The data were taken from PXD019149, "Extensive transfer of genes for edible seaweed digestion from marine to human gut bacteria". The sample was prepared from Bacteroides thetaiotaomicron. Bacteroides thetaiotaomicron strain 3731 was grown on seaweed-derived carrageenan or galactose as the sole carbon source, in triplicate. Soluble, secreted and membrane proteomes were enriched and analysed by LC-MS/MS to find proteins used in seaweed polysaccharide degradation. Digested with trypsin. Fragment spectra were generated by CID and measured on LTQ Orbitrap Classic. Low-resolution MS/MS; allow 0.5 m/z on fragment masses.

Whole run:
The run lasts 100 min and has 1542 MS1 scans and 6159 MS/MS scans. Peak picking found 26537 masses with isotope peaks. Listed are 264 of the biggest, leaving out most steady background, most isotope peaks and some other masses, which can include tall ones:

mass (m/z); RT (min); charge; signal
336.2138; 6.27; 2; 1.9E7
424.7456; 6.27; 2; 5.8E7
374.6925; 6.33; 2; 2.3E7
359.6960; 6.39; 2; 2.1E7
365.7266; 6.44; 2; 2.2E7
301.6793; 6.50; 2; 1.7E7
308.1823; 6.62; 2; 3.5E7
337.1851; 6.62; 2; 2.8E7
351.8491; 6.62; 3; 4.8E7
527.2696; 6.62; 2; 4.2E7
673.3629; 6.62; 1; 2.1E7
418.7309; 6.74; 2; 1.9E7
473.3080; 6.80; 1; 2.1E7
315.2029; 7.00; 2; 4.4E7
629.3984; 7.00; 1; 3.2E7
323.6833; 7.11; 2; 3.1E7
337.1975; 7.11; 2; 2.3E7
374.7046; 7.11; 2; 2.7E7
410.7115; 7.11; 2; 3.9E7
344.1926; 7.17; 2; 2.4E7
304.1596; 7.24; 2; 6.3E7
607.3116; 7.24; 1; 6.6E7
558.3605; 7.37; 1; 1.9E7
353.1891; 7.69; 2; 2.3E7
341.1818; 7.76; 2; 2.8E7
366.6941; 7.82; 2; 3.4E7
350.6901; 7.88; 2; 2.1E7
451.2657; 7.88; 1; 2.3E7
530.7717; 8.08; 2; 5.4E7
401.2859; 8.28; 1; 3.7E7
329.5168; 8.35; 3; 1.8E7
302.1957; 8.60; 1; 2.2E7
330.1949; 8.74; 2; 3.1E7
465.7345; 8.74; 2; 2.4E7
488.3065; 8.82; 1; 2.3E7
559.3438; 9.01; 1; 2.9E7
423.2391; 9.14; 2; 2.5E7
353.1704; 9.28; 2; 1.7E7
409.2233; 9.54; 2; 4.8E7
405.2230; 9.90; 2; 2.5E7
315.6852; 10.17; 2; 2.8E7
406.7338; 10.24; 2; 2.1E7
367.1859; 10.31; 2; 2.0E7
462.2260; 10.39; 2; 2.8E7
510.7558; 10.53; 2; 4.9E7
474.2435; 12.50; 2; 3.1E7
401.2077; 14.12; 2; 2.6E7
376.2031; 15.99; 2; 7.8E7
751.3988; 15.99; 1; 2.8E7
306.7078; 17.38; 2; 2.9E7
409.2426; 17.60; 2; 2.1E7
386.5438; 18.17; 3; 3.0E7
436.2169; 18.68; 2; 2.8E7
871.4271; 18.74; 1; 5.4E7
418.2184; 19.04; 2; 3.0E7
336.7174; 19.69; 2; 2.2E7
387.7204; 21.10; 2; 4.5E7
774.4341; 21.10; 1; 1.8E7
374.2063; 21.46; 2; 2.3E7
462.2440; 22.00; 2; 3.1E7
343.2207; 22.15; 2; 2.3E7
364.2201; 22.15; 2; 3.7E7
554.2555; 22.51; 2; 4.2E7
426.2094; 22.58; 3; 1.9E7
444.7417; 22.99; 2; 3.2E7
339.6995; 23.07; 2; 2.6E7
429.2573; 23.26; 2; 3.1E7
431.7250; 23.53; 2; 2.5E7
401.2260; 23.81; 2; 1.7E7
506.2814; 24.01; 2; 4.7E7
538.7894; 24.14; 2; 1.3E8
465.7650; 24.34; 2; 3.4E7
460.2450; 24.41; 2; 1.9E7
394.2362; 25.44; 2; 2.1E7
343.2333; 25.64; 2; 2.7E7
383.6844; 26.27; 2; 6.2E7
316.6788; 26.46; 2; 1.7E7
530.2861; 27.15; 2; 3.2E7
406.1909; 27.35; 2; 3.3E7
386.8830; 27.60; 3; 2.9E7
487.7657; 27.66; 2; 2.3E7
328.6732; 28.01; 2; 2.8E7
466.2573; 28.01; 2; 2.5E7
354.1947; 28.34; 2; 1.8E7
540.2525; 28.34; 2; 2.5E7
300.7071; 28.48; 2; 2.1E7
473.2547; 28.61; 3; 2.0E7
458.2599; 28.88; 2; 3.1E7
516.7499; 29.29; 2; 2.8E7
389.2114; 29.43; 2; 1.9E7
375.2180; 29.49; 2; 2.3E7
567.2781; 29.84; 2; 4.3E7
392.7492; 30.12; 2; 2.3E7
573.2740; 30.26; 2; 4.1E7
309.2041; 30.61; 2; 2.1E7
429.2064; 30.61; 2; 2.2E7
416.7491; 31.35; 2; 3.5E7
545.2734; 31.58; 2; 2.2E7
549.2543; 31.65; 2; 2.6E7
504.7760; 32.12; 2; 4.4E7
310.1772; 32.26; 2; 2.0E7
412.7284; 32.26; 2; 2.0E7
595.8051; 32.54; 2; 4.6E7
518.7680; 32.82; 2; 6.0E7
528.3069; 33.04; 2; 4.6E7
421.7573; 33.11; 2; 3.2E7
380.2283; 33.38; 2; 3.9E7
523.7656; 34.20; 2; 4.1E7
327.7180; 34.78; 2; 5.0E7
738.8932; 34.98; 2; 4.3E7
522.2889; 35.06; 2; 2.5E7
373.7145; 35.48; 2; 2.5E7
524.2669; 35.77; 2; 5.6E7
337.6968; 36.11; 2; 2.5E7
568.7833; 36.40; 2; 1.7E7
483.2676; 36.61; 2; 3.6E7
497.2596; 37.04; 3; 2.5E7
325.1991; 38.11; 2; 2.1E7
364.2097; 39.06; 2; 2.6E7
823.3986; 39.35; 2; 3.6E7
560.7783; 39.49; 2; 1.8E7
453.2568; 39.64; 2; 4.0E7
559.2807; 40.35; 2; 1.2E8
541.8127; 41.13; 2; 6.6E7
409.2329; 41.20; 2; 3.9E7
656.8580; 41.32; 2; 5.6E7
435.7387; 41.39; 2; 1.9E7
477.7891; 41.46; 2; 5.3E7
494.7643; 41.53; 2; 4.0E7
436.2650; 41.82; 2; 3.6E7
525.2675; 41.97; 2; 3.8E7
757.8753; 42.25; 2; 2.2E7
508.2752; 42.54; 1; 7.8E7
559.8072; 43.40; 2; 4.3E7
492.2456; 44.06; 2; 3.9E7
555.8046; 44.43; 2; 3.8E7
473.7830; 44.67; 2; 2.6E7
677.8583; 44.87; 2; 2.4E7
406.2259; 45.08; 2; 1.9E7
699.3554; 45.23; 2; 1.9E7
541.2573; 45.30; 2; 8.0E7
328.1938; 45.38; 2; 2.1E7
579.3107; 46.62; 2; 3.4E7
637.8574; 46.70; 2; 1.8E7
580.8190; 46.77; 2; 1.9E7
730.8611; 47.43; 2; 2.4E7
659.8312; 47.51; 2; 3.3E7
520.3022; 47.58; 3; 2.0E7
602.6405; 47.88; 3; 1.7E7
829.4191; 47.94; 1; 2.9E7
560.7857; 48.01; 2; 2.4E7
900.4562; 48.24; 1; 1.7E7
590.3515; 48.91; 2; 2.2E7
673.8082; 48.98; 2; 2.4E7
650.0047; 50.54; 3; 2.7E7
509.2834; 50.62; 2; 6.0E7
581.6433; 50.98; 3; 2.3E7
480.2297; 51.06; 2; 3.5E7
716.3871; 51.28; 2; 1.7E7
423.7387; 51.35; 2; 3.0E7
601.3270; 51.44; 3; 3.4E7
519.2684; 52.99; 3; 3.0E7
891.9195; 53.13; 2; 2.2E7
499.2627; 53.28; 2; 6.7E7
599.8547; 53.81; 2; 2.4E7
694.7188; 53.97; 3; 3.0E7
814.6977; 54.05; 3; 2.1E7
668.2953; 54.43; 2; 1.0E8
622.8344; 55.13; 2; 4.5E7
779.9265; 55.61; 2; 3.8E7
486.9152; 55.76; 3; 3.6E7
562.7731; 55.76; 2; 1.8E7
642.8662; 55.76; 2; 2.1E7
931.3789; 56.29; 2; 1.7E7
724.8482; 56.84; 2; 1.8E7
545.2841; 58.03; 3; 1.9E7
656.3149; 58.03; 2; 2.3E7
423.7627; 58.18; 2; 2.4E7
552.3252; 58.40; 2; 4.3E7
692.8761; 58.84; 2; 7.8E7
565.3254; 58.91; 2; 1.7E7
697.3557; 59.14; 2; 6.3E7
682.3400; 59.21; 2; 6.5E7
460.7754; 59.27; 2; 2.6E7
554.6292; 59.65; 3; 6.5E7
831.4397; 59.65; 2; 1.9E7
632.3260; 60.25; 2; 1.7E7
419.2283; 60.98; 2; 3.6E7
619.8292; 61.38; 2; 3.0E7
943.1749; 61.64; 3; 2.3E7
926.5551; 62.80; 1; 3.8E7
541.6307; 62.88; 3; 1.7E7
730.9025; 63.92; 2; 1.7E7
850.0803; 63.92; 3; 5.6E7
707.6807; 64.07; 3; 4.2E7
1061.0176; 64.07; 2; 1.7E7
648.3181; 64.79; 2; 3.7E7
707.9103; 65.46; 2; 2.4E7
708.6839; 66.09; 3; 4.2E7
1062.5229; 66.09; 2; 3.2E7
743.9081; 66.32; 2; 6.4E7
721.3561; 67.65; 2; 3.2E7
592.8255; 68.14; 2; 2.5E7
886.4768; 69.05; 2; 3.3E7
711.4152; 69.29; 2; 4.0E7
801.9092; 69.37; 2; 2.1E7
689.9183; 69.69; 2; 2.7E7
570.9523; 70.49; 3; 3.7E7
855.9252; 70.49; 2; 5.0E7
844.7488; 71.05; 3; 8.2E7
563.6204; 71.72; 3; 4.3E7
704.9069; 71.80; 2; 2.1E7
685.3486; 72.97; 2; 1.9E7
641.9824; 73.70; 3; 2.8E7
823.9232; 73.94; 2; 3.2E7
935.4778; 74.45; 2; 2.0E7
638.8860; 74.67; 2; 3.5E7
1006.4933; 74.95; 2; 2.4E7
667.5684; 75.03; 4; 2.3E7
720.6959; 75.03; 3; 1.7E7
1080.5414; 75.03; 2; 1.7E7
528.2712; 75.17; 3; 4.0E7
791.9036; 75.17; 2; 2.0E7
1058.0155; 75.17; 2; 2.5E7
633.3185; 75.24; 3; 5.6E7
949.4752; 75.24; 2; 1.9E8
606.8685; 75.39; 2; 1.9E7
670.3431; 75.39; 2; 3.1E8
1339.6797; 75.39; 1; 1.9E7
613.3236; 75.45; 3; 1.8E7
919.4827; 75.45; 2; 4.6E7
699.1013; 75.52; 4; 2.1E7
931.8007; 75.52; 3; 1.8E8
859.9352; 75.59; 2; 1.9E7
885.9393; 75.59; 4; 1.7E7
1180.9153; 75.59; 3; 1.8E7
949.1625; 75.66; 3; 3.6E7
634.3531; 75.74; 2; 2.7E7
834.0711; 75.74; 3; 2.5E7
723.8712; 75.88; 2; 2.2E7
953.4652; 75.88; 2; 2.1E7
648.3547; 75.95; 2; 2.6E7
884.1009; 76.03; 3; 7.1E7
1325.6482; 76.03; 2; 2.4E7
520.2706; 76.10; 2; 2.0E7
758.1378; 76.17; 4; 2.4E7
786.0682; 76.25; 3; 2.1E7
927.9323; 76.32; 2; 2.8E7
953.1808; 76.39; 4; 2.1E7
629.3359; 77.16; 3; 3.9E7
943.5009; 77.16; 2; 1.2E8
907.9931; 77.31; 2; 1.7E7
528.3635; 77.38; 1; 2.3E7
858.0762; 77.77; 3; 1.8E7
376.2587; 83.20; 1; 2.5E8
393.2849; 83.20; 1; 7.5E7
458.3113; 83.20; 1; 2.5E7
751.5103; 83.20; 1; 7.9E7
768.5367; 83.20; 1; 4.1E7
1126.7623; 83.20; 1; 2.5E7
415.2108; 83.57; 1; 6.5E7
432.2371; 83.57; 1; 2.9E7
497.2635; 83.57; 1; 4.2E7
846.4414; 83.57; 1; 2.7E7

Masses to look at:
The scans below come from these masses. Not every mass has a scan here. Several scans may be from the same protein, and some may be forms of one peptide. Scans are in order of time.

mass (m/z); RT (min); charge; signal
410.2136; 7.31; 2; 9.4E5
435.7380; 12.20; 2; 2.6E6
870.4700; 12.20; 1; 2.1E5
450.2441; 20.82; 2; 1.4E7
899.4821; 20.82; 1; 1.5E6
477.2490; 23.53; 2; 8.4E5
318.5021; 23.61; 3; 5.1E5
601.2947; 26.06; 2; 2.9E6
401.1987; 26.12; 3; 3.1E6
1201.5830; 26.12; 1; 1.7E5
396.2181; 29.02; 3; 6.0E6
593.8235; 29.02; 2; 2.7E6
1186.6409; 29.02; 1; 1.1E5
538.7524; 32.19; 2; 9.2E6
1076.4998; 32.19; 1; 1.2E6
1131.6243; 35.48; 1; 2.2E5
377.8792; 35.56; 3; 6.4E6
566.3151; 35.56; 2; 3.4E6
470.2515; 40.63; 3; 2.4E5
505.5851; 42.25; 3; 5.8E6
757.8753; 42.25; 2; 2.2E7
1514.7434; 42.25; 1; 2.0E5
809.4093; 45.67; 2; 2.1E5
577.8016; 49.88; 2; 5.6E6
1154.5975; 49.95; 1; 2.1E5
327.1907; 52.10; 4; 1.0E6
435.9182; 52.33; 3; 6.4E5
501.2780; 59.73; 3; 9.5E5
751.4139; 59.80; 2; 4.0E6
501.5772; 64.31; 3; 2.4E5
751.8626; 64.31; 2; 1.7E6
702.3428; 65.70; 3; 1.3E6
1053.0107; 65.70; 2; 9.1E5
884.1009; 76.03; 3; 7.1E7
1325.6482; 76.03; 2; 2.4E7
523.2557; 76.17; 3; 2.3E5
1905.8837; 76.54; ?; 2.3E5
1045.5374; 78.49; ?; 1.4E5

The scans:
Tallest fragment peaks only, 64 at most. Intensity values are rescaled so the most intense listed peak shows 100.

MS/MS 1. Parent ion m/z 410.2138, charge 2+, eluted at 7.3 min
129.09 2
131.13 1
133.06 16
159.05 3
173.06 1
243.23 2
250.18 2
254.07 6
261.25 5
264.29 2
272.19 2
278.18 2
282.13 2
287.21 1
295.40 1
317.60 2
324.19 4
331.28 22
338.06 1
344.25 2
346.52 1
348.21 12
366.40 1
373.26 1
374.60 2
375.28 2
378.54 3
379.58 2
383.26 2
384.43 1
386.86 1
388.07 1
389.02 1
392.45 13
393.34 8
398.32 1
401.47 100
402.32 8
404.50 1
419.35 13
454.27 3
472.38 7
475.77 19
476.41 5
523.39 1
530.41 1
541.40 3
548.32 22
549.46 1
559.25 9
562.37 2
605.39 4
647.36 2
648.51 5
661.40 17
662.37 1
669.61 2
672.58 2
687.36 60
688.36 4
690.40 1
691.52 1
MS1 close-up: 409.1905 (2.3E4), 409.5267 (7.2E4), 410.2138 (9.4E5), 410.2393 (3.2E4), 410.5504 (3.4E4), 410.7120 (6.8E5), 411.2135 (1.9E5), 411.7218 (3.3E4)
Fragment ions: 133.06 [y1]; 261.25 [y2]; 348.21 [y3]; 419.35 [y4]; 548.32 [y5]; 661.40 [y6]; 159.05 [b2]; 472.38 [b5]; 559.25 [b6]; 687.36 [b7]; 254.07 [b3-H2O]; 383.26 [b4-H2O]; 454.27 [b5-H2O]; 541.40 [b6-H2O]; 331.28 [y6++ or y3-NH3]; 401.47 [precursor-H2O++]; 549.46 [y5 13C]; 662.37 [y6 13C]; 688.36 [b7 13C]
Possible sequences:
* ASLEASKN: 99%
Source protein: Histone H1 (BatF92_09450, A0A679HBJ6)

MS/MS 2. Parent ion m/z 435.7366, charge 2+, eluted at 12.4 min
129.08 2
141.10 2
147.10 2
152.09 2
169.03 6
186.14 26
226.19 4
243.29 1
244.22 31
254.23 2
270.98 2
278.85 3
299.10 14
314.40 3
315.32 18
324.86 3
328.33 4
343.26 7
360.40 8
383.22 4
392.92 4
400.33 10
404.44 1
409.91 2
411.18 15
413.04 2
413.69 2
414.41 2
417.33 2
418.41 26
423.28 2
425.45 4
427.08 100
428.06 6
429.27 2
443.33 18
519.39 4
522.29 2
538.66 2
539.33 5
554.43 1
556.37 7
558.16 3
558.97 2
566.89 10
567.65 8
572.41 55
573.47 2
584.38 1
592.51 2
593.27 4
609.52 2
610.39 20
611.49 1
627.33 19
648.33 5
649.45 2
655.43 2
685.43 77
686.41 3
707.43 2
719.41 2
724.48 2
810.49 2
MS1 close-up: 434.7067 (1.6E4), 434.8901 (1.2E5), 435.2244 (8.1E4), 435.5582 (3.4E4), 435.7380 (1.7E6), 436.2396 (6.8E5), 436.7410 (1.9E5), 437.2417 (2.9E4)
Fragment ions: 147.10 [y1]; 244.22 [y2]; 315.32 [y3]; 443.33 [y4]; 572.41 [y5]; 685.43 [y6]; 343.26 [y6++]; 186.14 [b2]; 299.10 [b3]; 556.37 [b5]; 627.33 [b6]; 724.48 [b7]; 226.19 [y2-H2O]; 169.03 [b2-NH3]; 411.18 [b4-NH3]; 539.33 [b5-NH3]; 610.39 [b6-NH3]; 400.33 [y7++ or a4]; 427.08 [precursor-H2O++]; 573.47 [y5 13C]; 611.49 [b6-NH3 13C]; 686.41 [y6 13C]
Possible sequences:
* ANLEQAPK: 99%
Source protein: LemA protein (BatF92_18690, A0A679HID2)

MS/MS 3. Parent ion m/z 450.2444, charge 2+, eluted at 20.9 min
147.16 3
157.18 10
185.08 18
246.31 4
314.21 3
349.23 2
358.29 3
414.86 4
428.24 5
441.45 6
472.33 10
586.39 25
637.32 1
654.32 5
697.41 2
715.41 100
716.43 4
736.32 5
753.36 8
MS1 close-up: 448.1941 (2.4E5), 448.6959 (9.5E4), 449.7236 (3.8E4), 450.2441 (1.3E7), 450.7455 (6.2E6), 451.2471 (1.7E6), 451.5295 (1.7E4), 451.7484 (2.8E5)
Fragment ions: 147.16 [y1]; 246.31 [y2]; 472.33 [y4]; 586.39 [y5]; 715.41 [y6]; 414.86 [y7++]; 185.08 [b2]; 314.21 [b3]; 428.24 [b4]; 654.32 [b6]; 753.36 [b7]; 697.41 [y6-H2O]; 637.32 [b6-NH3]; 736.32 [b7-NH3]; 157.18 [a2]; 441.45 [precursor-H2O++]; 716.43 [y6 13C]
Possible sequences:
* ALENPEVK: 99%
Source protein: Bacterodales T6SS protein TssB (ERS852511_03992, A0A174SYS8)

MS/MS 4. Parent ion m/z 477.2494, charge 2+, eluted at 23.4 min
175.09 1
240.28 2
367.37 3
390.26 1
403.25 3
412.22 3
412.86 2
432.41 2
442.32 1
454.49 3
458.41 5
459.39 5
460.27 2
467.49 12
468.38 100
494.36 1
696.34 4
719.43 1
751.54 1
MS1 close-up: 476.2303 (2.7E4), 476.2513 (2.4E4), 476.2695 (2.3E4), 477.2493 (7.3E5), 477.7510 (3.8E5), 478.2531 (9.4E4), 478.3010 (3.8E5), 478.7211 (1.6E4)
Fragment ions: 696.34 [y6]; 412.86 [y7++]; 468.38 [precursor-H2O++]
Possible sequences:
* EKSDFLSK: 90%
Source protein: Bacterodales T6SS protein TssB (ERS852511_03992, A0A174SYS8)

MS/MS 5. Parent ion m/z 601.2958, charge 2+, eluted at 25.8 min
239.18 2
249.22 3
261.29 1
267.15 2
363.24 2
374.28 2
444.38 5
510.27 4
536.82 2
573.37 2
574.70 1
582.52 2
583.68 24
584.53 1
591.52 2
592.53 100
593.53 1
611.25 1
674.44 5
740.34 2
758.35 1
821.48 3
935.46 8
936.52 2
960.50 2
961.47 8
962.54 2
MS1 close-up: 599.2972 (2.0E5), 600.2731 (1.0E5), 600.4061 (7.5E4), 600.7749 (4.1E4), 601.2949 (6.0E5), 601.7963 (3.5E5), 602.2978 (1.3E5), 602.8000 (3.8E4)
Fragment ions: 444.38 [y4]; 573.37 [y5]; 674.44 [y6]; 821.48 [y7]; 935.46 [y8]; 267.15 [b2]; 758.35 [b6]; 249.22 [b2-H2O]; 510.27 [b4-H2O]; 611.25 [b5-H2O]; 740.34 [b6-H2O]; 239.18 [a2]; 592.53 [precursor-H2O++]
Possible sequences:
* EHNFTEPVTK: 99%
Source protein: Protein of uncharacterized function (DUF2874) (ERS852557_00807, A0A174NNV5)

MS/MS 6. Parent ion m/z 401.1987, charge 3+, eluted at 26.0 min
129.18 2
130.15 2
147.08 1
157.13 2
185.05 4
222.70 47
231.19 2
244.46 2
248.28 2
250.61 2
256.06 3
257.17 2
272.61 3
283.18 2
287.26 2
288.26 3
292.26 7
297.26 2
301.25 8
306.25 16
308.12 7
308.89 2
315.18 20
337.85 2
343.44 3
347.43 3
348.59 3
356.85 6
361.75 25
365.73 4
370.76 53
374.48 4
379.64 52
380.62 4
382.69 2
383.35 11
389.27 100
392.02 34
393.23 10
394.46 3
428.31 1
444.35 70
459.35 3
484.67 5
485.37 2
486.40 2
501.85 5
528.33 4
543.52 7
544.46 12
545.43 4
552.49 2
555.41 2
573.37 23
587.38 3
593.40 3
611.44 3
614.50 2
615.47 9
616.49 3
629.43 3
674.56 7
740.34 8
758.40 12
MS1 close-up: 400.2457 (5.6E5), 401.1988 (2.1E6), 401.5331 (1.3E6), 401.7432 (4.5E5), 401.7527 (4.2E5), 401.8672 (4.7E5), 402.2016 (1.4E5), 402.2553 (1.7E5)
Same neutral mass as scan 5, in a different charge state and at about the same time. Recurring here: scan 5's b6, y4, y5 and y6.
Fragment ions: 248.28 [y2]; 347.43 [y3]; 444.35 [y4]; 222.70 [y4++]; 573.37 [y5]; 674.56 [y6]; 337.85 [y6++]; 629.43 [b5]; 315.18 [b5++]; 758.40 [b6]; 379.64 [b6++]; 306.25 [b5-H2O++]; 740.34 [b6-H2O]; 370.76 [b6-H2O++]
Possible sequences:
* EHNFTEPVTK: 99%
Source protein: Protein of uncharacterized function (DUF2874) (ERS852557_00807, A0A174NNV5)

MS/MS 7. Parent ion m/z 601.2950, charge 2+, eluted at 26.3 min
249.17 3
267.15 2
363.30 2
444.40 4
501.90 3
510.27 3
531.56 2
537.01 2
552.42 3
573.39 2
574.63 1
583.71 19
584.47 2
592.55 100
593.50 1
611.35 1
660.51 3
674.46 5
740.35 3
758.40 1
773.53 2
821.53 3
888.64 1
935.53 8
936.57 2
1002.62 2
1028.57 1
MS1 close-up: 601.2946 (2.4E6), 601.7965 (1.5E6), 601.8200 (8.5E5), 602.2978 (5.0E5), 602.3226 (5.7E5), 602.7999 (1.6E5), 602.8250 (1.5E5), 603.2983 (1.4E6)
The same neutral mass as scan 6, in a different charge state and at about the same time. The peaks in common include scan 6's b6, y4 and y6.
Fragment ions: 444.40 [y4]; 674.46 [y6]; 821.53 [y7]; 935.53 [y8]; 267.15 [b2]; 758.40 [b6]; 249.17 [b2-H2O]; 510.27 [b4-H2O]; 611.35 [b5-H2O]; 740.35 [b6-H2O]; 592.55 [precursor-H2O++]
Possible sequences:
* EHNFTEPVTK: 99%
Source protein: Protein of uncharacterized function (DUF2874) (ERS852557_00807, A0A174NNV5)

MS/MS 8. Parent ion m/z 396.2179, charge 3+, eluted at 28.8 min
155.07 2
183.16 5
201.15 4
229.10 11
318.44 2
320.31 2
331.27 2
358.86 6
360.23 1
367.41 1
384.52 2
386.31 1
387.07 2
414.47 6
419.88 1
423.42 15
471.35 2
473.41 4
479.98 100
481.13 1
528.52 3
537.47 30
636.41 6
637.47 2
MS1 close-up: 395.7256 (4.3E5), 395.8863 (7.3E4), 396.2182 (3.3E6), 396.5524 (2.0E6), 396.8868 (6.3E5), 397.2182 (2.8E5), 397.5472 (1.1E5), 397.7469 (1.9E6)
Fragment ions: 423.42 [y7++]; 479.98 [y8++]; 537.47 [y9++]; 229.10 [b2]; 414.47 [y7-H2O++]; 528.52 [y9-H2O++]; 201.15 [a2]
Possible sequences:
* LDIEKEQGVR: 99%
Source protein: Bacterodales T6SS protein TssB (ERS852511_03992, A0A174SYS8)

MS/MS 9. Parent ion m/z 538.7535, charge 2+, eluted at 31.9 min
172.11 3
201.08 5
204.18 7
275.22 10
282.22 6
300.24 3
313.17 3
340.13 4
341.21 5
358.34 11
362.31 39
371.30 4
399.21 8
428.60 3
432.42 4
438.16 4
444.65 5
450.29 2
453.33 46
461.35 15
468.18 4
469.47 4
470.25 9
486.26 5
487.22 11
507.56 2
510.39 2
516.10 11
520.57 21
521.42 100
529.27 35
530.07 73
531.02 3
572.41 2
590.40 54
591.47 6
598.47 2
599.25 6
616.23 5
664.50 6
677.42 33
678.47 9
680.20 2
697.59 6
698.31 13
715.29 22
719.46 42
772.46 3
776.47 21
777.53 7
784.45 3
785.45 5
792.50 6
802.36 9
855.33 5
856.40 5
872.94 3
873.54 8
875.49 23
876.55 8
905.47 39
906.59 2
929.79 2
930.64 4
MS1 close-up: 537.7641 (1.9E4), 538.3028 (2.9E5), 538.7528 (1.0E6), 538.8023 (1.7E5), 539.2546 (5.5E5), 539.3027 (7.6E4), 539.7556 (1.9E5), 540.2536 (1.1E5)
Fragment ions: 204.18 [y2]; 275.22 [y3]; 362.31 [y4]; 461.35 [y5]; 590.40 [y6]; 719.46 [y7]; 905.47 [y8]; 453.33 [y8++]; 510.39 [y9++]; 172.11 [b2]; 358.34 [b3]; 487.22 [b4]; 616.23 [b5]; 715.29 [b6]; 802.36 [b7]; 873.54 [b8]; 572.41 [y6-H2O]; 340.13 [b3-H2O]; 341.21 [b3-NH3]; 470.25 [b4-NH3]; 599.25 [b5-NH3]; 698.31 [b6-NH3]; 784.45 [b7-H2O]; 785.45 [b7-NH3]; 855.33 [b8-H2O]; 530.07 [precursor-H2O++]; 591.47 [y6 13C]; 906.59 [y8 13C]
Possible sequences:
* GNWEEVSAGK: 99%
Source protein: Protein of uncharacterized function (DUF2874) (ERS852557_00807, A0A174NNV5)

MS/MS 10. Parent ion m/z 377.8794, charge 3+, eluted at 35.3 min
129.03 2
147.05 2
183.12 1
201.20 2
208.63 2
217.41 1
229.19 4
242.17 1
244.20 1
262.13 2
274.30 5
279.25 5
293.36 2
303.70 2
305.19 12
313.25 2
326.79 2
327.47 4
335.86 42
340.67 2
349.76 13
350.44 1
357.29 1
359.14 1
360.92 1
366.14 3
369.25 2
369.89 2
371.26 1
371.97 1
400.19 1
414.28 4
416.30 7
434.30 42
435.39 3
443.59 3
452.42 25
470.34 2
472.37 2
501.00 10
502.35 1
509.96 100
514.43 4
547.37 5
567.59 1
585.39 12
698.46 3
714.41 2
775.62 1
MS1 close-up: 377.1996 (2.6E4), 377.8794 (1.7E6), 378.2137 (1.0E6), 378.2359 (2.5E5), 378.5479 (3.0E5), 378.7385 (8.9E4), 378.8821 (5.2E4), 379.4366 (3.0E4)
Fragment ions: 147.05 [y1]; 305.19 [y3]; 434.30 [y4]; 547.37 [y5]; 274.30 [y5++]; 452.42 [y8++]; 509.96 [y9++]; 229.19 [b2]; 585.39 [b5]; 293.36 [b5++]; 698.46 [b6]; 349.76 [b6++]; 414.28 [b7++]; 416.30 [y4-H2O]; 501.00 [y9-H2O++]; 435.39 [y4 13C]
Possible sequences:
* IDKDLLESAK: 99%
Source protein: Protein of uncharacterized function (DUF2874) (ERS852557_00807, A0A174NNV5)

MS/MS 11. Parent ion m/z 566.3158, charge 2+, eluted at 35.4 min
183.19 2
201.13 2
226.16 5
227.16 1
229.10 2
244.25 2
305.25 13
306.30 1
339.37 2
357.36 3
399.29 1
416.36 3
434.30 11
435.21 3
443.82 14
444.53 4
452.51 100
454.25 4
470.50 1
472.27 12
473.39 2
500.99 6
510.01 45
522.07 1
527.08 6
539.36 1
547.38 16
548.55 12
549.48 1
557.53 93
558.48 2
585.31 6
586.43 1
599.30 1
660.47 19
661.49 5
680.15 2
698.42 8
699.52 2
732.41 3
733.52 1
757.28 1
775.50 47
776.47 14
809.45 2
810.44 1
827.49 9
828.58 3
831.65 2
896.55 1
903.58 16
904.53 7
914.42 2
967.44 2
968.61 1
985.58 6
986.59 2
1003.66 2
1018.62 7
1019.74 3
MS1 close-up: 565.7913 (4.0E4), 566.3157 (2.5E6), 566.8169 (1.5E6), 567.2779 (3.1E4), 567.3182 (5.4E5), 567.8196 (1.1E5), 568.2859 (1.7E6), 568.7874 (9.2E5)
The same neutral mass as scan 10, in a different charge state and at about the same time. The peaks in common include scan 10's b2, b5, b6, y3, y4, y5, y8++ and y9++.
Fragment ions: 305.25 [y3]; 434.30 [y4]; 547.38 [y5]; 660.47 [y6]; 775.50 [y7]; 903.58 [y8]; 452.51 [y8++]; 1018.62 [y9]; 510.01 [y9++]; 229.10 [b2]; 357.36 [b3]; 472.27 [b4]; 585.31 [b5]; 698.42 [b6]; 827.49 [b7]; 985.58 [b9]; 416.36 [y4-H2O]; 454.25 [b4-H2O]; 809.45 [b7-H2O]; 557.53 [precursor-H2O++]; 435.21 [y4 13C]; 473.39 [b4 13C]; 586.43 [b5 13C]; 661.49 [y6 13C]; 699.52 [b6 13C]; 776.47 [y7 13C]; 828.58 [b7 13C]; 904.53 [y8 13C]; 986.59 [b9 13C]; 1019.74 [y9 13C]
Possible sequences:
* IDKDLLESAK: 99%
Source protein: Protein of uncharacterized function (DUF2874) (ERS852557_00807, A0A174NNV5)

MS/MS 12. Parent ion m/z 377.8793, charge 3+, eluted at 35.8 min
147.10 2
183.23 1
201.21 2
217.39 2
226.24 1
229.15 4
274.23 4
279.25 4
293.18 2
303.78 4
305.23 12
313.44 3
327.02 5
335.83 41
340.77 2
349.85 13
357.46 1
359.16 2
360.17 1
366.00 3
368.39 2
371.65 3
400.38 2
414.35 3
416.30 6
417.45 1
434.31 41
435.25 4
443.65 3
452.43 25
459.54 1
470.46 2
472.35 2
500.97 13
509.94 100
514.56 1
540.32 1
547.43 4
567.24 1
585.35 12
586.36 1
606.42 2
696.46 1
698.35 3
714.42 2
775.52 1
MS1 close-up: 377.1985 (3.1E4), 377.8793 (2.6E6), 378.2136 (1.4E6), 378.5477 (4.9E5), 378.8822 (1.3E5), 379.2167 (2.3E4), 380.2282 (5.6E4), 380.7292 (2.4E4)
The same precursor as scan 10. The peaks in common include that scan's b6++, b7++, y3, y4, y5, y5++, y8++ and y9++.
Fragment ions: 305.23 [y3]; 434.31 [y4]; 547.43 [y5]; 274.23 [y5++]; 452.43 [y8++]; 509.94 [y9++]; 229.15 [b2]; 472.35 [b4]; 585.35 [b5]; 698.35 [b6]; 349.85 [b6++]; 414.35 [b7++]; 416.30 [y4-H2O]; 500.97 [y9-H2O++]; 340.77 [b6-H2O++]; 417.45 [y4-H2O 13C]; 435.25 [y4 13C]; 586.36 [b5 13C]
Possible sequences:
* IDKDLLESAK: 99%
Source protein: Protein of uncharacterized function (DUF2874) (ERS852557_00807, A0A174NNV5)

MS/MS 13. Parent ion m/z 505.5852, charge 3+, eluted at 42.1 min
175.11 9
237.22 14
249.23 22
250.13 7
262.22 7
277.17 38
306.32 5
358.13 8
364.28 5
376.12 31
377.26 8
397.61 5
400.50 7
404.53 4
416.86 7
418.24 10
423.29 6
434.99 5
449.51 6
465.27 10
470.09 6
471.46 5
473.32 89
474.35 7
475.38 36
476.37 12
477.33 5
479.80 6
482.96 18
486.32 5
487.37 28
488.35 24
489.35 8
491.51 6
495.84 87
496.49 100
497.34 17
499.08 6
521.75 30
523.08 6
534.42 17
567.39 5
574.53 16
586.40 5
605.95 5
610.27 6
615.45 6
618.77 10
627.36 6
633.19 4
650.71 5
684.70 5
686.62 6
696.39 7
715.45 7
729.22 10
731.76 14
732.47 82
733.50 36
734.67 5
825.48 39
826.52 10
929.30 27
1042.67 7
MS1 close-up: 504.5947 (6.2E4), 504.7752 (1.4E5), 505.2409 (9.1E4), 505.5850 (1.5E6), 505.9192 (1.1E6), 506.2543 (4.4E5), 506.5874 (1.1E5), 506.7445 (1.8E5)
Fragment ions: 175.11 [y1]; 376.12 [y3]; 473.32 [y4]; 237.22 [y4++]; 586.40 [y5]; 715.45 [y6]; 615.45 [y11++]; 650.71 [y12++]; 729.22 [b7]; 929.30 [b9]; 465.27 [b9++]; 521.75 [b10++]; 358.13 [y3-H2O or y6++]; 377.26 [y3 13C]; 474.35 [y4 13C]
Possible sequences:
* VDANESIAEIPSNR: 99%
Source protein: Bacterodales T6SS protein TssB (ERS852511_03992, A0A174SYS8)

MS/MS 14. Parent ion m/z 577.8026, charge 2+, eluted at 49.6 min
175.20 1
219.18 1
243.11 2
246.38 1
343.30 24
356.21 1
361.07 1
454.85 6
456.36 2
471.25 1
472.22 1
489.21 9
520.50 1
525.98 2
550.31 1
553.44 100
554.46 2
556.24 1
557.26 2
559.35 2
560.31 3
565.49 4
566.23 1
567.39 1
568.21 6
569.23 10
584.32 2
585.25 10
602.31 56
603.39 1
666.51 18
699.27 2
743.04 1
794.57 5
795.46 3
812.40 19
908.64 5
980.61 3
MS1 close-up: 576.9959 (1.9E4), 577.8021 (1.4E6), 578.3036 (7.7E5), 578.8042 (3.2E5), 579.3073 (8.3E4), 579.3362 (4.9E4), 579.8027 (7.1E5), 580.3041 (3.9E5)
Fragment ions: 175.20 [y1]; 343.30 [y3]; 456.36 [y4]; 553.44 [y5]; 666.51 [y6]; 794.57 [y7]; 908.64 [y8]; 454.85 [y8++]; 489.21 [b4]; 602.31 [b5]; 812.40 [b7]; 980.61 [b9]; 584.32 [b5-H2O]; 585.25 [b5-NH3]; 554.46 [y5 13C]; 603.39 [b5 13C]
Possible sequences:
* DMNQLPLPAR: 99%
Source protein: Protein of uncharacterized function (DUF2874) (ERS852557_00807, A0A174NNV5)

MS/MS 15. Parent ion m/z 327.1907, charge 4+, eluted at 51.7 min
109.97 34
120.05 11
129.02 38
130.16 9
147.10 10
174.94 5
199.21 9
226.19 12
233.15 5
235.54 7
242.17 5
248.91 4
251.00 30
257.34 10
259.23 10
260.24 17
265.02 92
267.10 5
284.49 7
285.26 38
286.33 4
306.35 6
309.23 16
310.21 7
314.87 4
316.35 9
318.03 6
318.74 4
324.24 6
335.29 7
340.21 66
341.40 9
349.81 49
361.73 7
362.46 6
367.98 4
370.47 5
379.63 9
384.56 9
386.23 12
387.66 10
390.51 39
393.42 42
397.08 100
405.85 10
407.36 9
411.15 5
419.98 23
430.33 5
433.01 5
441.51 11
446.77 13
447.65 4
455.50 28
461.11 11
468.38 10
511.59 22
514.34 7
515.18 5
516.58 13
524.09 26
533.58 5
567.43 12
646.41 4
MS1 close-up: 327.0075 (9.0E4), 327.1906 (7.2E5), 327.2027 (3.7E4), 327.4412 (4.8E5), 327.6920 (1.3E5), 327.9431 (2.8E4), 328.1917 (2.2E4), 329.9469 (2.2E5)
Fragment ions: 147.10 [y1]; 260.24 [y2]; 468.38 [y4]; 567.43 [y5]; 397.08 [y7++]; 265.02 [y7+++]; 461.11 [y8++]; 511.59 [y9++]; 390.51 [y10+++]; 285.26 [b2]; 386.23 [b3]; 514.34 [b4]; 306.35 [b5++]; 419.98 [b7++]; 455.50 [b8++]; 524.09 [b9++]; 349.81 [b9+++]; 109.97 [imm. H]; 120.05 [imm. F]
Possible sequences:
* HFTKPQVAHIK: 99%
Source protein: Protein of uncharacterized function (DUF2874) (ERS852557_00807, A0A174NNV5)

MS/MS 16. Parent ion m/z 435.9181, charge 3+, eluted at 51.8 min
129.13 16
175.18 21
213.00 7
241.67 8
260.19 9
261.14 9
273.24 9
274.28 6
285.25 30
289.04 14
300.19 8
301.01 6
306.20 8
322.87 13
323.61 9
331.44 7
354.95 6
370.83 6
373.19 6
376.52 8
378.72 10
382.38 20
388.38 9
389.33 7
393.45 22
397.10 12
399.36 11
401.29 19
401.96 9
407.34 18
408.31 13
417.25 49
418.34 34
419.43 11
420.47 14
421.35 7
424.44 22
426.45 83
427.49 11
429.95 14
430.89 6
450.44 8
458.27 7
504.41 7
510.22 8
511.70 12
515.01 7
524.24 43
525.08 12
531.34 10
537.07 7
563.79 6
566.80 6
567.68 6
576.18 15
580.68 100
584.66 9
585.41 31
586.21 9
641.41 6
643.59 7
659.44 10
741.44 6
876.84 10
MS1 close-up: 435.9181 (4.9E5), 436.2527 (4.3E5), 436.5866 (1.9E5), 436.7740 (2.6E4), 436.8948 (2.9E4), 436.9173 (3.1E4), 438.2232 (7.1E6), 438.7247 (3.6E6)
The same neutral mass as scan 15, in a different charge state and at about the same time. Shared peaks include scan 15's b2, b5++, b9++, y2 and y9++.
Fragment ions: 260.19 [y2]; 511.70 [y9++]; 285.25 [b2]; 306.20 [b5++]; 524.24 [b9++]; 580.68 [b10++]; 129.13 [y1-H2O]; 397.10 [y3 or y7++]; 429.95 [precursor-H2O+++]
Possible sequences:
* HFTKPQVAHIK: 95%
Source protein: Protein of uncharacterized function (DUF2874) (ERS852557_00807, A0A174NNV5)

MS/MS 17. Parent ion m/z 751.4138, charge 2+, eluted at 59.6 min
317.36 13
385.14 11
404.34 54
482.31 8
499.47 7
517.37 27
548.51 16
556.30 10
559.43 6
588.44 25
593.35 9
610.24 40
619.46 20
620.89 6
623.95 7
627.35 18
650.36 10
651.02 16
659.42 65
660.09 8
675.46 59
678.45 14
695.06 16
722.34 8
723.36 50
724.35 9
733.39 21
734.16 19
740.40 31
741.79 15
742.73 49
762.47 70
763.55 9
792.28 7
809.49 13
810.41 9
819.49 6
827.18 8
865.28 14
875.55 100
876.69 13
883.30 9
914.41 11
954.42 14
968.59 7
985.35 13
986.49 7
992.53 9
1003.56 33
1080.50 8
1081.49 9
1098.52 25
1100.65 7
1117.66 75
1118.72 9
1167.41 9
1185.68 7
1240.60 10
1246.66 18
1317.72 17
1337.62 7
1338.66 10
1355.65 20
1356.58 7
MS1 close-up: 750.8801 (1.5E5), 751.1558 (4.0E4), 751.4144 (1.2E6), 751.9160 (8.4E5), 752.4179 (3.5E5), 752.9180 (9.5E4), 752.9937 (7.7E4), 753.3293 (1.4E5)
Fragment ions: 317.36 [y3]; 404.34 [y4]; 517.37 [y5]; 588.44 [y6]; 675.46 [y7]; 762.47 [y8]; 875.55 [y9]; 1003.56 [y10]; 1117.66 [y11]; 559.43 [y11++]; 1246.66 [y12]; 623.95 [y12++]; 1317.72 [y13]; 659.42 [y13++]; 695.06 [y14++]; 385.14 [b4]; 627.35 [b6]; 740.40 [b7]; 914.41 [b9]; 1098.52 [b11]; 1185.68 [b12]; 1355.65 [b14]; 1100.65 [y11-NH3]; 482.31 [b5-NH3]; 610.24 [b6-NH3]; 722.34 [b7-H2O]; 723.36 [b7-NH3]; 809.49 [b8-H2O]; 968.59 [b10-NH3]; 1081.49 [b11-NH3]; 1337.62 [b14-H2O]; 1338.66 [b14-NH3]; 742.73 [precursor-H2O++]; 724.35 [b7-NH3 13C]; 763.55 [y8 13C]; 876.69 [y9 13C]; 1118.72 [y11 13C]; 1356.58 [b14 13C]
Possible sequences:
* IAAENQLSSALSGLK: 99%
Source protein: LemA protein (BatF92_18690, A0A679HID2)

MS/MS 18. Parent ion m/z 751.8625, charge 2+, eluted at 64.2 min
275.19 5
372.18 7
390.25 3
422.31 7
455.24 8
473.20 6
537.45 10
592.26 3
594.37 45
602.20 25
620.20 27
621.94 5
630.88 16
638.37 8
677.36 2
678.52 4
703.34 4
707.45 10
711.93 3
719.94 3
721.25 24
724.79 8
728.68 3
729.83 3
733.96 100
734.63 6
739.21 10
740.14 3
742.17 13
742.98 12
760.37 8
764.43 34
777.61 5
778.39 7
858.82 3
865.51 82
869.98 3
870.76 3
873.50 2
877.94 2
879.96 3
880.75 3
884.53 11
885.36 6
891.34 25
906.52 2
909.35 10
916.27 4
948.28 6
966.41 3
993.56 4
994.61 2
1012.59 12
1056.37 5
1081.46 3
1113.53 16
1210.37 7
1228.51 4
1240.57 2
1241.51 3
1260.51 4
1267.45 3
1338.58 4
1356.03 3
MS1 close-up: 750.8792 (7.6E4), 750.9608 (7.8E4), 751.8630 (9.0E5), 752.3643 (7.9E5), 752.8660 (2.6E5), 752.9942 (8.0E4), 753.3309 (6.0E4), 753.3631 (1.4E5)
Fragment ions: 275.19 [y3]; 422.31 [y4]; 537.45 [y5]; 594.37 [y6]; 707.45 [y7]; 764.43 [y8]; 865.51 [y9]; 1012.59 [y10]; 1113.53 [y11]; 630.88 [y12++]; 390.25 [b3]; 638.37 [b5]; 739.21 [b6]; 966.41 [b9]; 1081.46 [b10]; 1228.51 [b11]; 372.18 [b3-H2O]; 473.20 [b4-H2O]; 620.20 [b5-H2O]; 721.25 [b6-H2O]; 778.39 [b7-H2O]; 1338.58 [b13-H2O]; 740.14 [b6 13C]
Possible sequences:
* EIM[Oxidation]TFTGLGDFGAK: 99%
Source protein: Bacterodales T6SS protein TssB (ERS852511_03992, A0A174SYS8)

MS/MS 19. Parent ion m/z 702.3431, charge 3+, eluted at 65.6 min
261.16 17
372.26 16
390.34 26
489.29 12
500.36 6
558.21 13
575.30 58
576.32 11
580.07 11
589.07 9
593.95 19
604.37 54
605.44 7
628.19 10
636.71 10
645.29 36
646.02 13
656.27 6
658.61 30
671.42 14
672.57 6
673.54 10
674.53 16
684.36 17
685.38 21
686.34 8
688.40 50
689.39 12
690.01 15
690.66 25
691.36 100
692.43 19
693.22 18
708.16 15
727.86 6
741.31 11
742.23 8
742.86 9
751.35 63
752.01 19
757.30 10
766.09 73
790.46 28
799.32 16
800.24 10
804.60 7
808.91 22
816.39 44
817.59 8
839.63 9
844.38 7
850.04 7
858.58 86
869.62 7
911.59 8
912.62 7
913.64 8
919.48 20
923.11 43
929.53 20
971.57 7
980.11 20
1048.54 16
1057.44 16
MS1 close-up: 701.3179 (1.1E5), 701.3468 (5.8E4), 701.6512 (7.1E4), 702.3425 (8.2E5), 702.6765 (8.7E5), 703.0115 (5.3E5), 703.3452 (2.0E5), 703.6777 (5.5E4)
Fragment ions: 261.16 [y2]; 390.34 [y3]; 489.29 [y4]; 604.37 [y5]; 691.36 [y6]; 790.46 [y7]; 919.48 [y8]; 1048.54 [y9]; 589.07 [y10++]; 645.29 [y11++]; 766.09 [y13++]; 839.63 [y14++]; 575.30 [b5]; 688.40 [b6]; 816.39 [b7]; 929.53 [b8]; 593.95 [b10++]; 658.61 [b11++]; 708.16 [b12++]; 751.35 [b13++]; 808.91 [b14++]; 858.58 [b15++]; 923.11 [b16++]; 980.11 [b17++]; 372.26 [y3-H2O]; 911.59 [b8-H2O]; 576.32 [b5 13C]; 605.44 [y5 13C]; 689.39 [b6 13C]; 692.43 [y6 13C]
Possible sequences:
* ANQNFLQLQEEVSDVENK: 99%
Source protein: LemA protein (BatF92_18690, A0A679HID2)

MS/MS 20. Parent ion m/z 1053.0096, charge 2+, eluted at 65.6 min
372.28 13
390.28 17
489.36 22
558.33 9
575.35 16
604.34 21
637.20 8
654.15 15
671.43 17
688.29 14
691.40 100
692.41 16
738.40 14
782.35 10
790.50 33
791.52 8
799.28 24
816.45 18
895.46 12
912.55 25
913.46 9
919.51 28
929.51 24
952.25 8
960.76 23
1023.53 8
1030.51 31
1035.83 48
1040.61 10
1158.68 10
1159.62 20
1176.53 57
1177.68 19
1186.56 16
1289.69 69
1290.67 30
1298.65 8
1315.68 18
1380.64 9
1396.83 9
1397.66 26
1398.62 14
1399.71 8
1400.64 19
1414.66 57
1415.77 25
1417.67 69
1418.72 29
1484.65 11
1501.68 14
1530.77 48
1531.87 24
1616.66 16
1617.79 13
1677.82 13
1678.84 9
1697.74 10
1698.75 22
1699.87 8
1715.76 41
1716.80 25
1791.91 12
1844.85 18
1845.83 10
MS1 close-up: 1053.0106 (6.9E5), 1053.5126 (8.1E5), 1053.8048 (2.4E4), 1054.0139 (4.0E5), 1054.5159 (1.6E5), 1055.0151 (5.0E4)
The same neutral mass as scan 19, at another charge and at about the same time. Recurring here: scan 19's b7, b8, y3, y4, y5, y6, y7 and y8.
Fragment ions: 390.28 [y3]; 489.36 [y4]; 604.34 [y5]; 691.40 [y6]; 790.50 [y7]; 919.51 [y8]; 1176.53 [y10]; 1289.69 [y11]; 1417.67 [y12]; 1530.77 [y13]; 1677.82 [y14]; 1791.91 [y15]; 960.76 [y16++]; 575.35 [b5]; 688.29 [b6]; 816.45 [b7]; 929.51 [b8]; 1186.56 [b10]; 1315.68 [b11]; 1414.66 [b12]; 1501.68 [b13]; 1616.66 [b14]; 1715.76 [b15]; 1844.85 [b16]; 372.28 [y3-H2O]; 1030.51 [y9-H2O]; 1159.62 [y10-NH3]; 1400.64 [y12-NH3]; 952.25 [y16-NH3++]; 558.33 [b5-NH3]; 671.43 [b6-NH3]; 912.55 [b8-NH3]; 1040.61 [b9-NH3]; 1298.65 [b11-NH3]; 1397.66 [b12-NH3]; 1484.65 [b13-NH3]; 1698.75 [b15-NH3]; 692.41 [y6 13C]; 791.52 [y7 13C]; 913.46 [b8-NH3 13C]; 1177.68 [y10 13C]; 1290.67 [y11 13C]; 1398.62 [b12-NH3 13C]; 1415.77 [b12 13C]; 1418.72 [y12 13C]; 1531.87 [y13 13C]; 1617.79 [b14 13C]; 1678.84 [y14 13C]; 1699.87 [b15-NH3 13C]; 1716.80 [b15 13C]; 1845.83 [b16 13C]
Possible sequences:
* ANQNFLQLQEEVSDVENK: 99%
Source protein: LemA protein (BatF92_18690, A0A679HID2)

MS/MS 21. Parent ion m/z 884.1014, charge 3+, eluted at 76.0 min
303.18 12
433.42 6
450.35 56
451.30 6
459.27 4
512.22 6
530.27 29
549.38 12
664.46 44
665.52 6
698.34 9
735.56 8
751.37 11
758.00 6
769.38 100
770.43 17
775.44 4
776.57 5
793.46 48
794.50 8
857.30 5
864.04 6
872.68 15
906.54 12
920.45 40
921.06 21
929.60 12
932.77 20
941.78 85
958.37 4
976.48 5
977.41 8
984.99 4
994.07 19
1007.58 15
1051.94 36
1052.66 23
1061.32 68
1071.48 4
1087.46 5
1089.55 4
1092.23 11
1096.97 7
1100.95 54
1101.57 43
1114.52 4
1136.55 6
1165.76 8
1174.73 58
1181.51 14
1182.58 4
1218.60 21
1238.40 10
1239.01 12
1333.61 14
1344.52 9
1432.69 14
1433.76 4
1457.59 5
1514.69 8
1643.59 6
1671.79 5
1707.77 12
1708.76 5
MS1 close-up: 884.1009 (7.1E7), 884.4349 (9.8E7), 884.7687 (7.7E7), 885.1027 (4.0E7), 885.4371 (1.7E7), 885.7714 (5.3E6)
Fragment ions: 303.18 [y2]; 450.35 [y3]; 549.38 [y4]; 664.46 [y5]; 793.46 [y6]; 906.54 [y7]; 1007.58 [y8]; 1136.55 [y9]; 735.56 [y12++]; 941.78 [y16++]; 1061.32 [y19++]; 1218.60 [y22++]; 459.27 [b4]; 530.27 [b5]; 698.34 [b7]; 769.38 [b8]; 1181.51 [b12]; 1514.69 [b15]; 758.00 [b15++]; 929.60 [b18++]; 994.07 [b19++]; 1051.94 [b20++]; 1100.95 [b21++]; 1174.73 [b22++]; 1239.01 [b23++]; 775.44 [y6-H2O]; 512.22 [b5-H2O]; 751.37 [b8-H2O]; 864.04 [b17-H2O++]; 920.45 [b18-H2O++]; 984.99 [b19-H2O++]; 1092.23 [b21-H2O++]; 1165.76 [b22-H2O++]; 451.30 [y3 13C]; 665.52 [y5 13C]; 770.43 [b8 13C]; 794.50 [y6 13C]; 1182.58 [b12 13C]
Possible sequences:
* LTDEAPAAPESVYGLETIEDVFQR: 99%
Source protein: Bacterodales T6SS protein TssB (ERS852511_03992, A0A174SYS8)

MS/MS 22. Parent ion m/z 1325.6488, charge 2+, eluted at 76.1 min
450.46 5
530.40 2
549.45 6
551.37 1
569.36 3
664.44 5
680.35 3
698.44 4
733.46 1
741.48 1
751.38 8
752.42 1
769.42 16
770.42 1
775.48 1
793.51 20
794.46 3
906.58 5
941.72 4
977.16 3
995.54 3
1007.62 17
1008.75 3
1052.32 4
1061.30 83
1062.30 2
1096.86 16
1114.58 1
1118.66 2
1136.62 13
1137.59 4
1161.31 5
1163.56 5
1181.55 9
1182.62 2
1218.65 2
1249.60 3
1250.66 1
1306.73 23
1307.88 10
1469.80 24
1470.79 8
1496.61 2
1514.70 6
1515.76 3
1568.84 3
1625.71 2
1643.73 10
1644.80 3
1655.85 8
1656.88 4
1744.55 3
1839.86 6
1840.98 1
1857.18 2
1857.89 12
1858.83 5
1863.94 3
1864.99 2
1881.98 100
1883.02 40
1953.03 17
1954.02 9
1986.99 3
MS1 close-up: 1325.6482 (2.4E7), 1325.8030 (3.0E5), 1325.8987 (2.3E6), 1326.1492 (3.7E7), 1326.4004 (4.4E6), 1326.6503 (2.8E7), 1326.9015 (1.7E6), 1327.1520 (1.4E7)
The same neutral mass as scan 21, at another charge and at about the same time. The peaks in common include scan 21's y4, y5, y6, y7, y8, y9, y16++ and y19++.
Fragment ions: 450.46 [y3]; 549.45 [y4]; 664.44 [y5]; 793.51 [y6]; 906.58 [y7]; 1007.62 [y8]; 1136.62 [y9]; 1249.60 [y10]; 1306.73 [y11]; 1469.80 [y12]; 1568.84 [y13]; 1655.85 [y14]; 1881.98 [y16]; 941.72 [y16++]; 1953.03 [y17]; 977.16 [y17++]; 1061.30 [y19++]; 1096.86 [y20++]; 1161.31 [y21++]; 530.40 [b5]; 698.44 [b7]; 769.42 [b8]; 995.54 [b10]; 1181.55 [b12]; 1514.70 [b15]; 1643.73 [b16]; 1857.89 [b18]; 1986.99 [b19]; 775.48 [y6-H2O]; 1118.66 [y9-H2O]; 1863.94 [y16-H2O]; 680.35 [b7-H2O]; 751.38 [b8-H2O]; 1163.56 [b12-H2O]; 1625.71 [b16-H2O]; 1839.86 [b18-H2O]; 770.42 [b8 13C]; 794.46 [y6 13C]; 1008.75 [y8 13C]; 1137.59 [y9 13C]; 1182.62 [b12 13C]; 1250.66 [y10 13C]; 1307.88 [y11 13C]; 1470.79 [y12 13C]; 1515.76 [b15 13C]; 1644.80 [b16 13C]; 1656.88 [y14 13C]; 1858.83 [b18 13C]; 1883.02 [y16 13C]; 1954.02 [y17 13C]
Possible sequences:
* LTDEAPAAPESVYGLETIEDVFQR: 99%
Source protein: Bacterodales T6SS protein TssB (ERS852511_03992, A0A174SYS8)

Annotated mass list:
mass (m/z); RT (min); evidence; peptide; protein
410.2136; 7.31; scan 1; ASLEASKN; Histone H1 (A0A679HBJ6)
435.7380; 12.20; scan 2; ANLEQAPK; LemA protein (A0A679HID2)
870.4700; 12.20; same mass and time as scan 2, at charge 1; ANLEQAPK; LemA protein (A0A679HID2)
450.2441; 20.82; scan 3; ALENPEVK; Bacterodales T6SS protein TssB (A0A174SYS8)
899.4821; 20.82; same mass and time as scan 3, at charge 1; ALENPEVK; Bacterodales T6SS protein TssB (A0A174SYS8)
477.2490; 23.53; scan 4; EKSDFLSK; Bacterodales T6SS protein TssB (A0A174SYS8)
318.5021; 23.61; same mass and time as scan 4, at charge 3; EKSDFLSK; Bacterodales T6SS protein TssB (A0A174SYS8)
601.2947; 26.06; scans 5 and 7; EHNFTEPVTK; Protein of uncharacterized function (DUF2874) (A0A174NNV5)
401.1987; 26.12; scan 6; EHNFTEPVTK; Protein of uncharacterized function (DUF2874) (A0A174NNV5)
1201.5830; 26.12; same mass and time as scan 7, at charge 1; EHNFTEPVTK; Protein of uncharacterized function (DUF2874) (A0A174NNV5)
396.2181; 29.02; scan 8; LDIEKEQGVR; Bacterodales T6SS protein TssB (A0A174SYS8)
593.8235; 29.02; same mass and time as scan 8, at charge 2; LDIEKEQGVR; Bacterodales T6SS protein TssB (A0A174SYS8)
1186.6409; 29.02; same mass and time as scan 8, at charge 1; LDIEKEQGVR; Bacterodales T6SS protein TssB (A0A174SYS8)
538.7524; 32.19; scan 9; GNWEEVSAGK; Protein of uncharacterized function (DUF2874) (A0A174NNV5)
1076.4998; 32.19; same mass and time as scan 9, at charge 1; GNWEEVSAGK; Protein of uncharacterized function (DUF2874) (A0A174NNV5)
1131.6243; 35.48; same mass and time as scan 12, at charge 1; IDKDLLESAK; Protein of uncharacterized function (DUF2874) (A0A174NNV5)
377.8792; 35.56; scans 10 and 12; IDKDLLESAK; Protein of uncharacterized function (DUF2874) (A0A174NNV5)
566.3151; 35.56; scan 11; IDKDLLESAK; Protein of uncharacterized function (DUF2874) (A0A174NNV5)
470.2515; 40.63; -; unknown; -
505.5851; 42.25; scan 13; VDANESIAEIPSNR; Bacterodales T6SS protein TssB (A0A174SYS8)
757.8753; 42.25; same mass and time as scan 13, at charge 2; VDANESIAEIPSNR; Bacterodales T6SS protein TssB (A0A174SYS8)
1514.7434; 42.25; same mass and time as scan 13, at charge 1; VDANESIAEIPSNR; Bacterodales T6SS protein TssB (A0A174SYS8)
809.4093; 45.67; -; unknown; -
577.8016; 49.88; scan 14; DMNQLPLPAR; Protein of uncharacterized function (DUF2874) (A0A174NNV5)
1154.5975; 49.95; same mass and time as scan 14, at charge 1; DMNQLPLPAR; Protein of uncharacterized function (DUF2874) (A0A174NNV5)
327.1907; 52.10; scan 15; HFTKPQVAHIK; Protein of uncharacterized function (DUF2874) (A0A174NNV5)
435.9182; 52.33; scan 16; HFTKPQVAHIK; Protein of uncharacterized function (DUF2874) (A0A174NNV5)
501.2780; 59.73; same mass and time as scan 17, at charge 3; IAAENQLSSALSGLK; LemA protein (A0A679HID2)
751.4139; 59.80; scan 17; IAAENQLSSALSGLK; LemA protein (A0A679HID2)
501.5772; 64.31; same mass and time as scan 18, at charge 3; EIM[Oxidation]TFTGLGDFGAK; Bacterodales T6SS protein TssB (A0A174SYS8)
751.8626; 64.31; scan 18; EIM[Oxidation]TFTGLGDFGAK; Bacterodales T6SS protein TssB (A0A174SYS8)
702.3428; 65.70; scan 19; ANQNFLQLQEEVSDVENK; LemA protein (A0A679HID2)
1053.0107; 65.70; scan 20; ANQNFLQLQEEVSDVENK; LemA protein (A0A679HID2)
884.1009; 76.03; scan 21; LTDEAPAAPESVYGLETIEDVFQR; Bacterodales T6SS protein TssB (A0A174SYS8)
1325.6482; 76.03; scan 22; LTDEAPAAPESVYGLETIEDVFQR; Bacterodales T6SS protein TssB (A0A174SYS8)
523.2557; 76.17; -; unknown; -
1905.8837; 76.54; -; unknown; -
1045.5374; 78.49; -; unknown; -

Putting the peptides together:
- Scans 2, 17, 19 and 20: 3 peptides of LemA protein (BatF92_18690, A0A679HID2). These scans cover residues 87-101, 112-129 and 176-183 of its 218 residues.
- Scans 3, 4, 8, 13, 18, 21 and 22: 6 peptides of Bacterodales T6SS protein TssB (ERS852511_03992, A0A174SYS8). These scans cover residues 15-28, 35-58, 77-90, 94-111 and 125-132 of its 155 residues.
- Scans 5, 6, 7, 9, 10, 11, 12, 14, 15 and 16: 5 peptides of Protein of uncharacterized function (DUF2874) (ERS852557_00807, A0A174NNV5). These scans cover residues 27-36, 42-62, 79-88 and 107-116 of its 147 residues.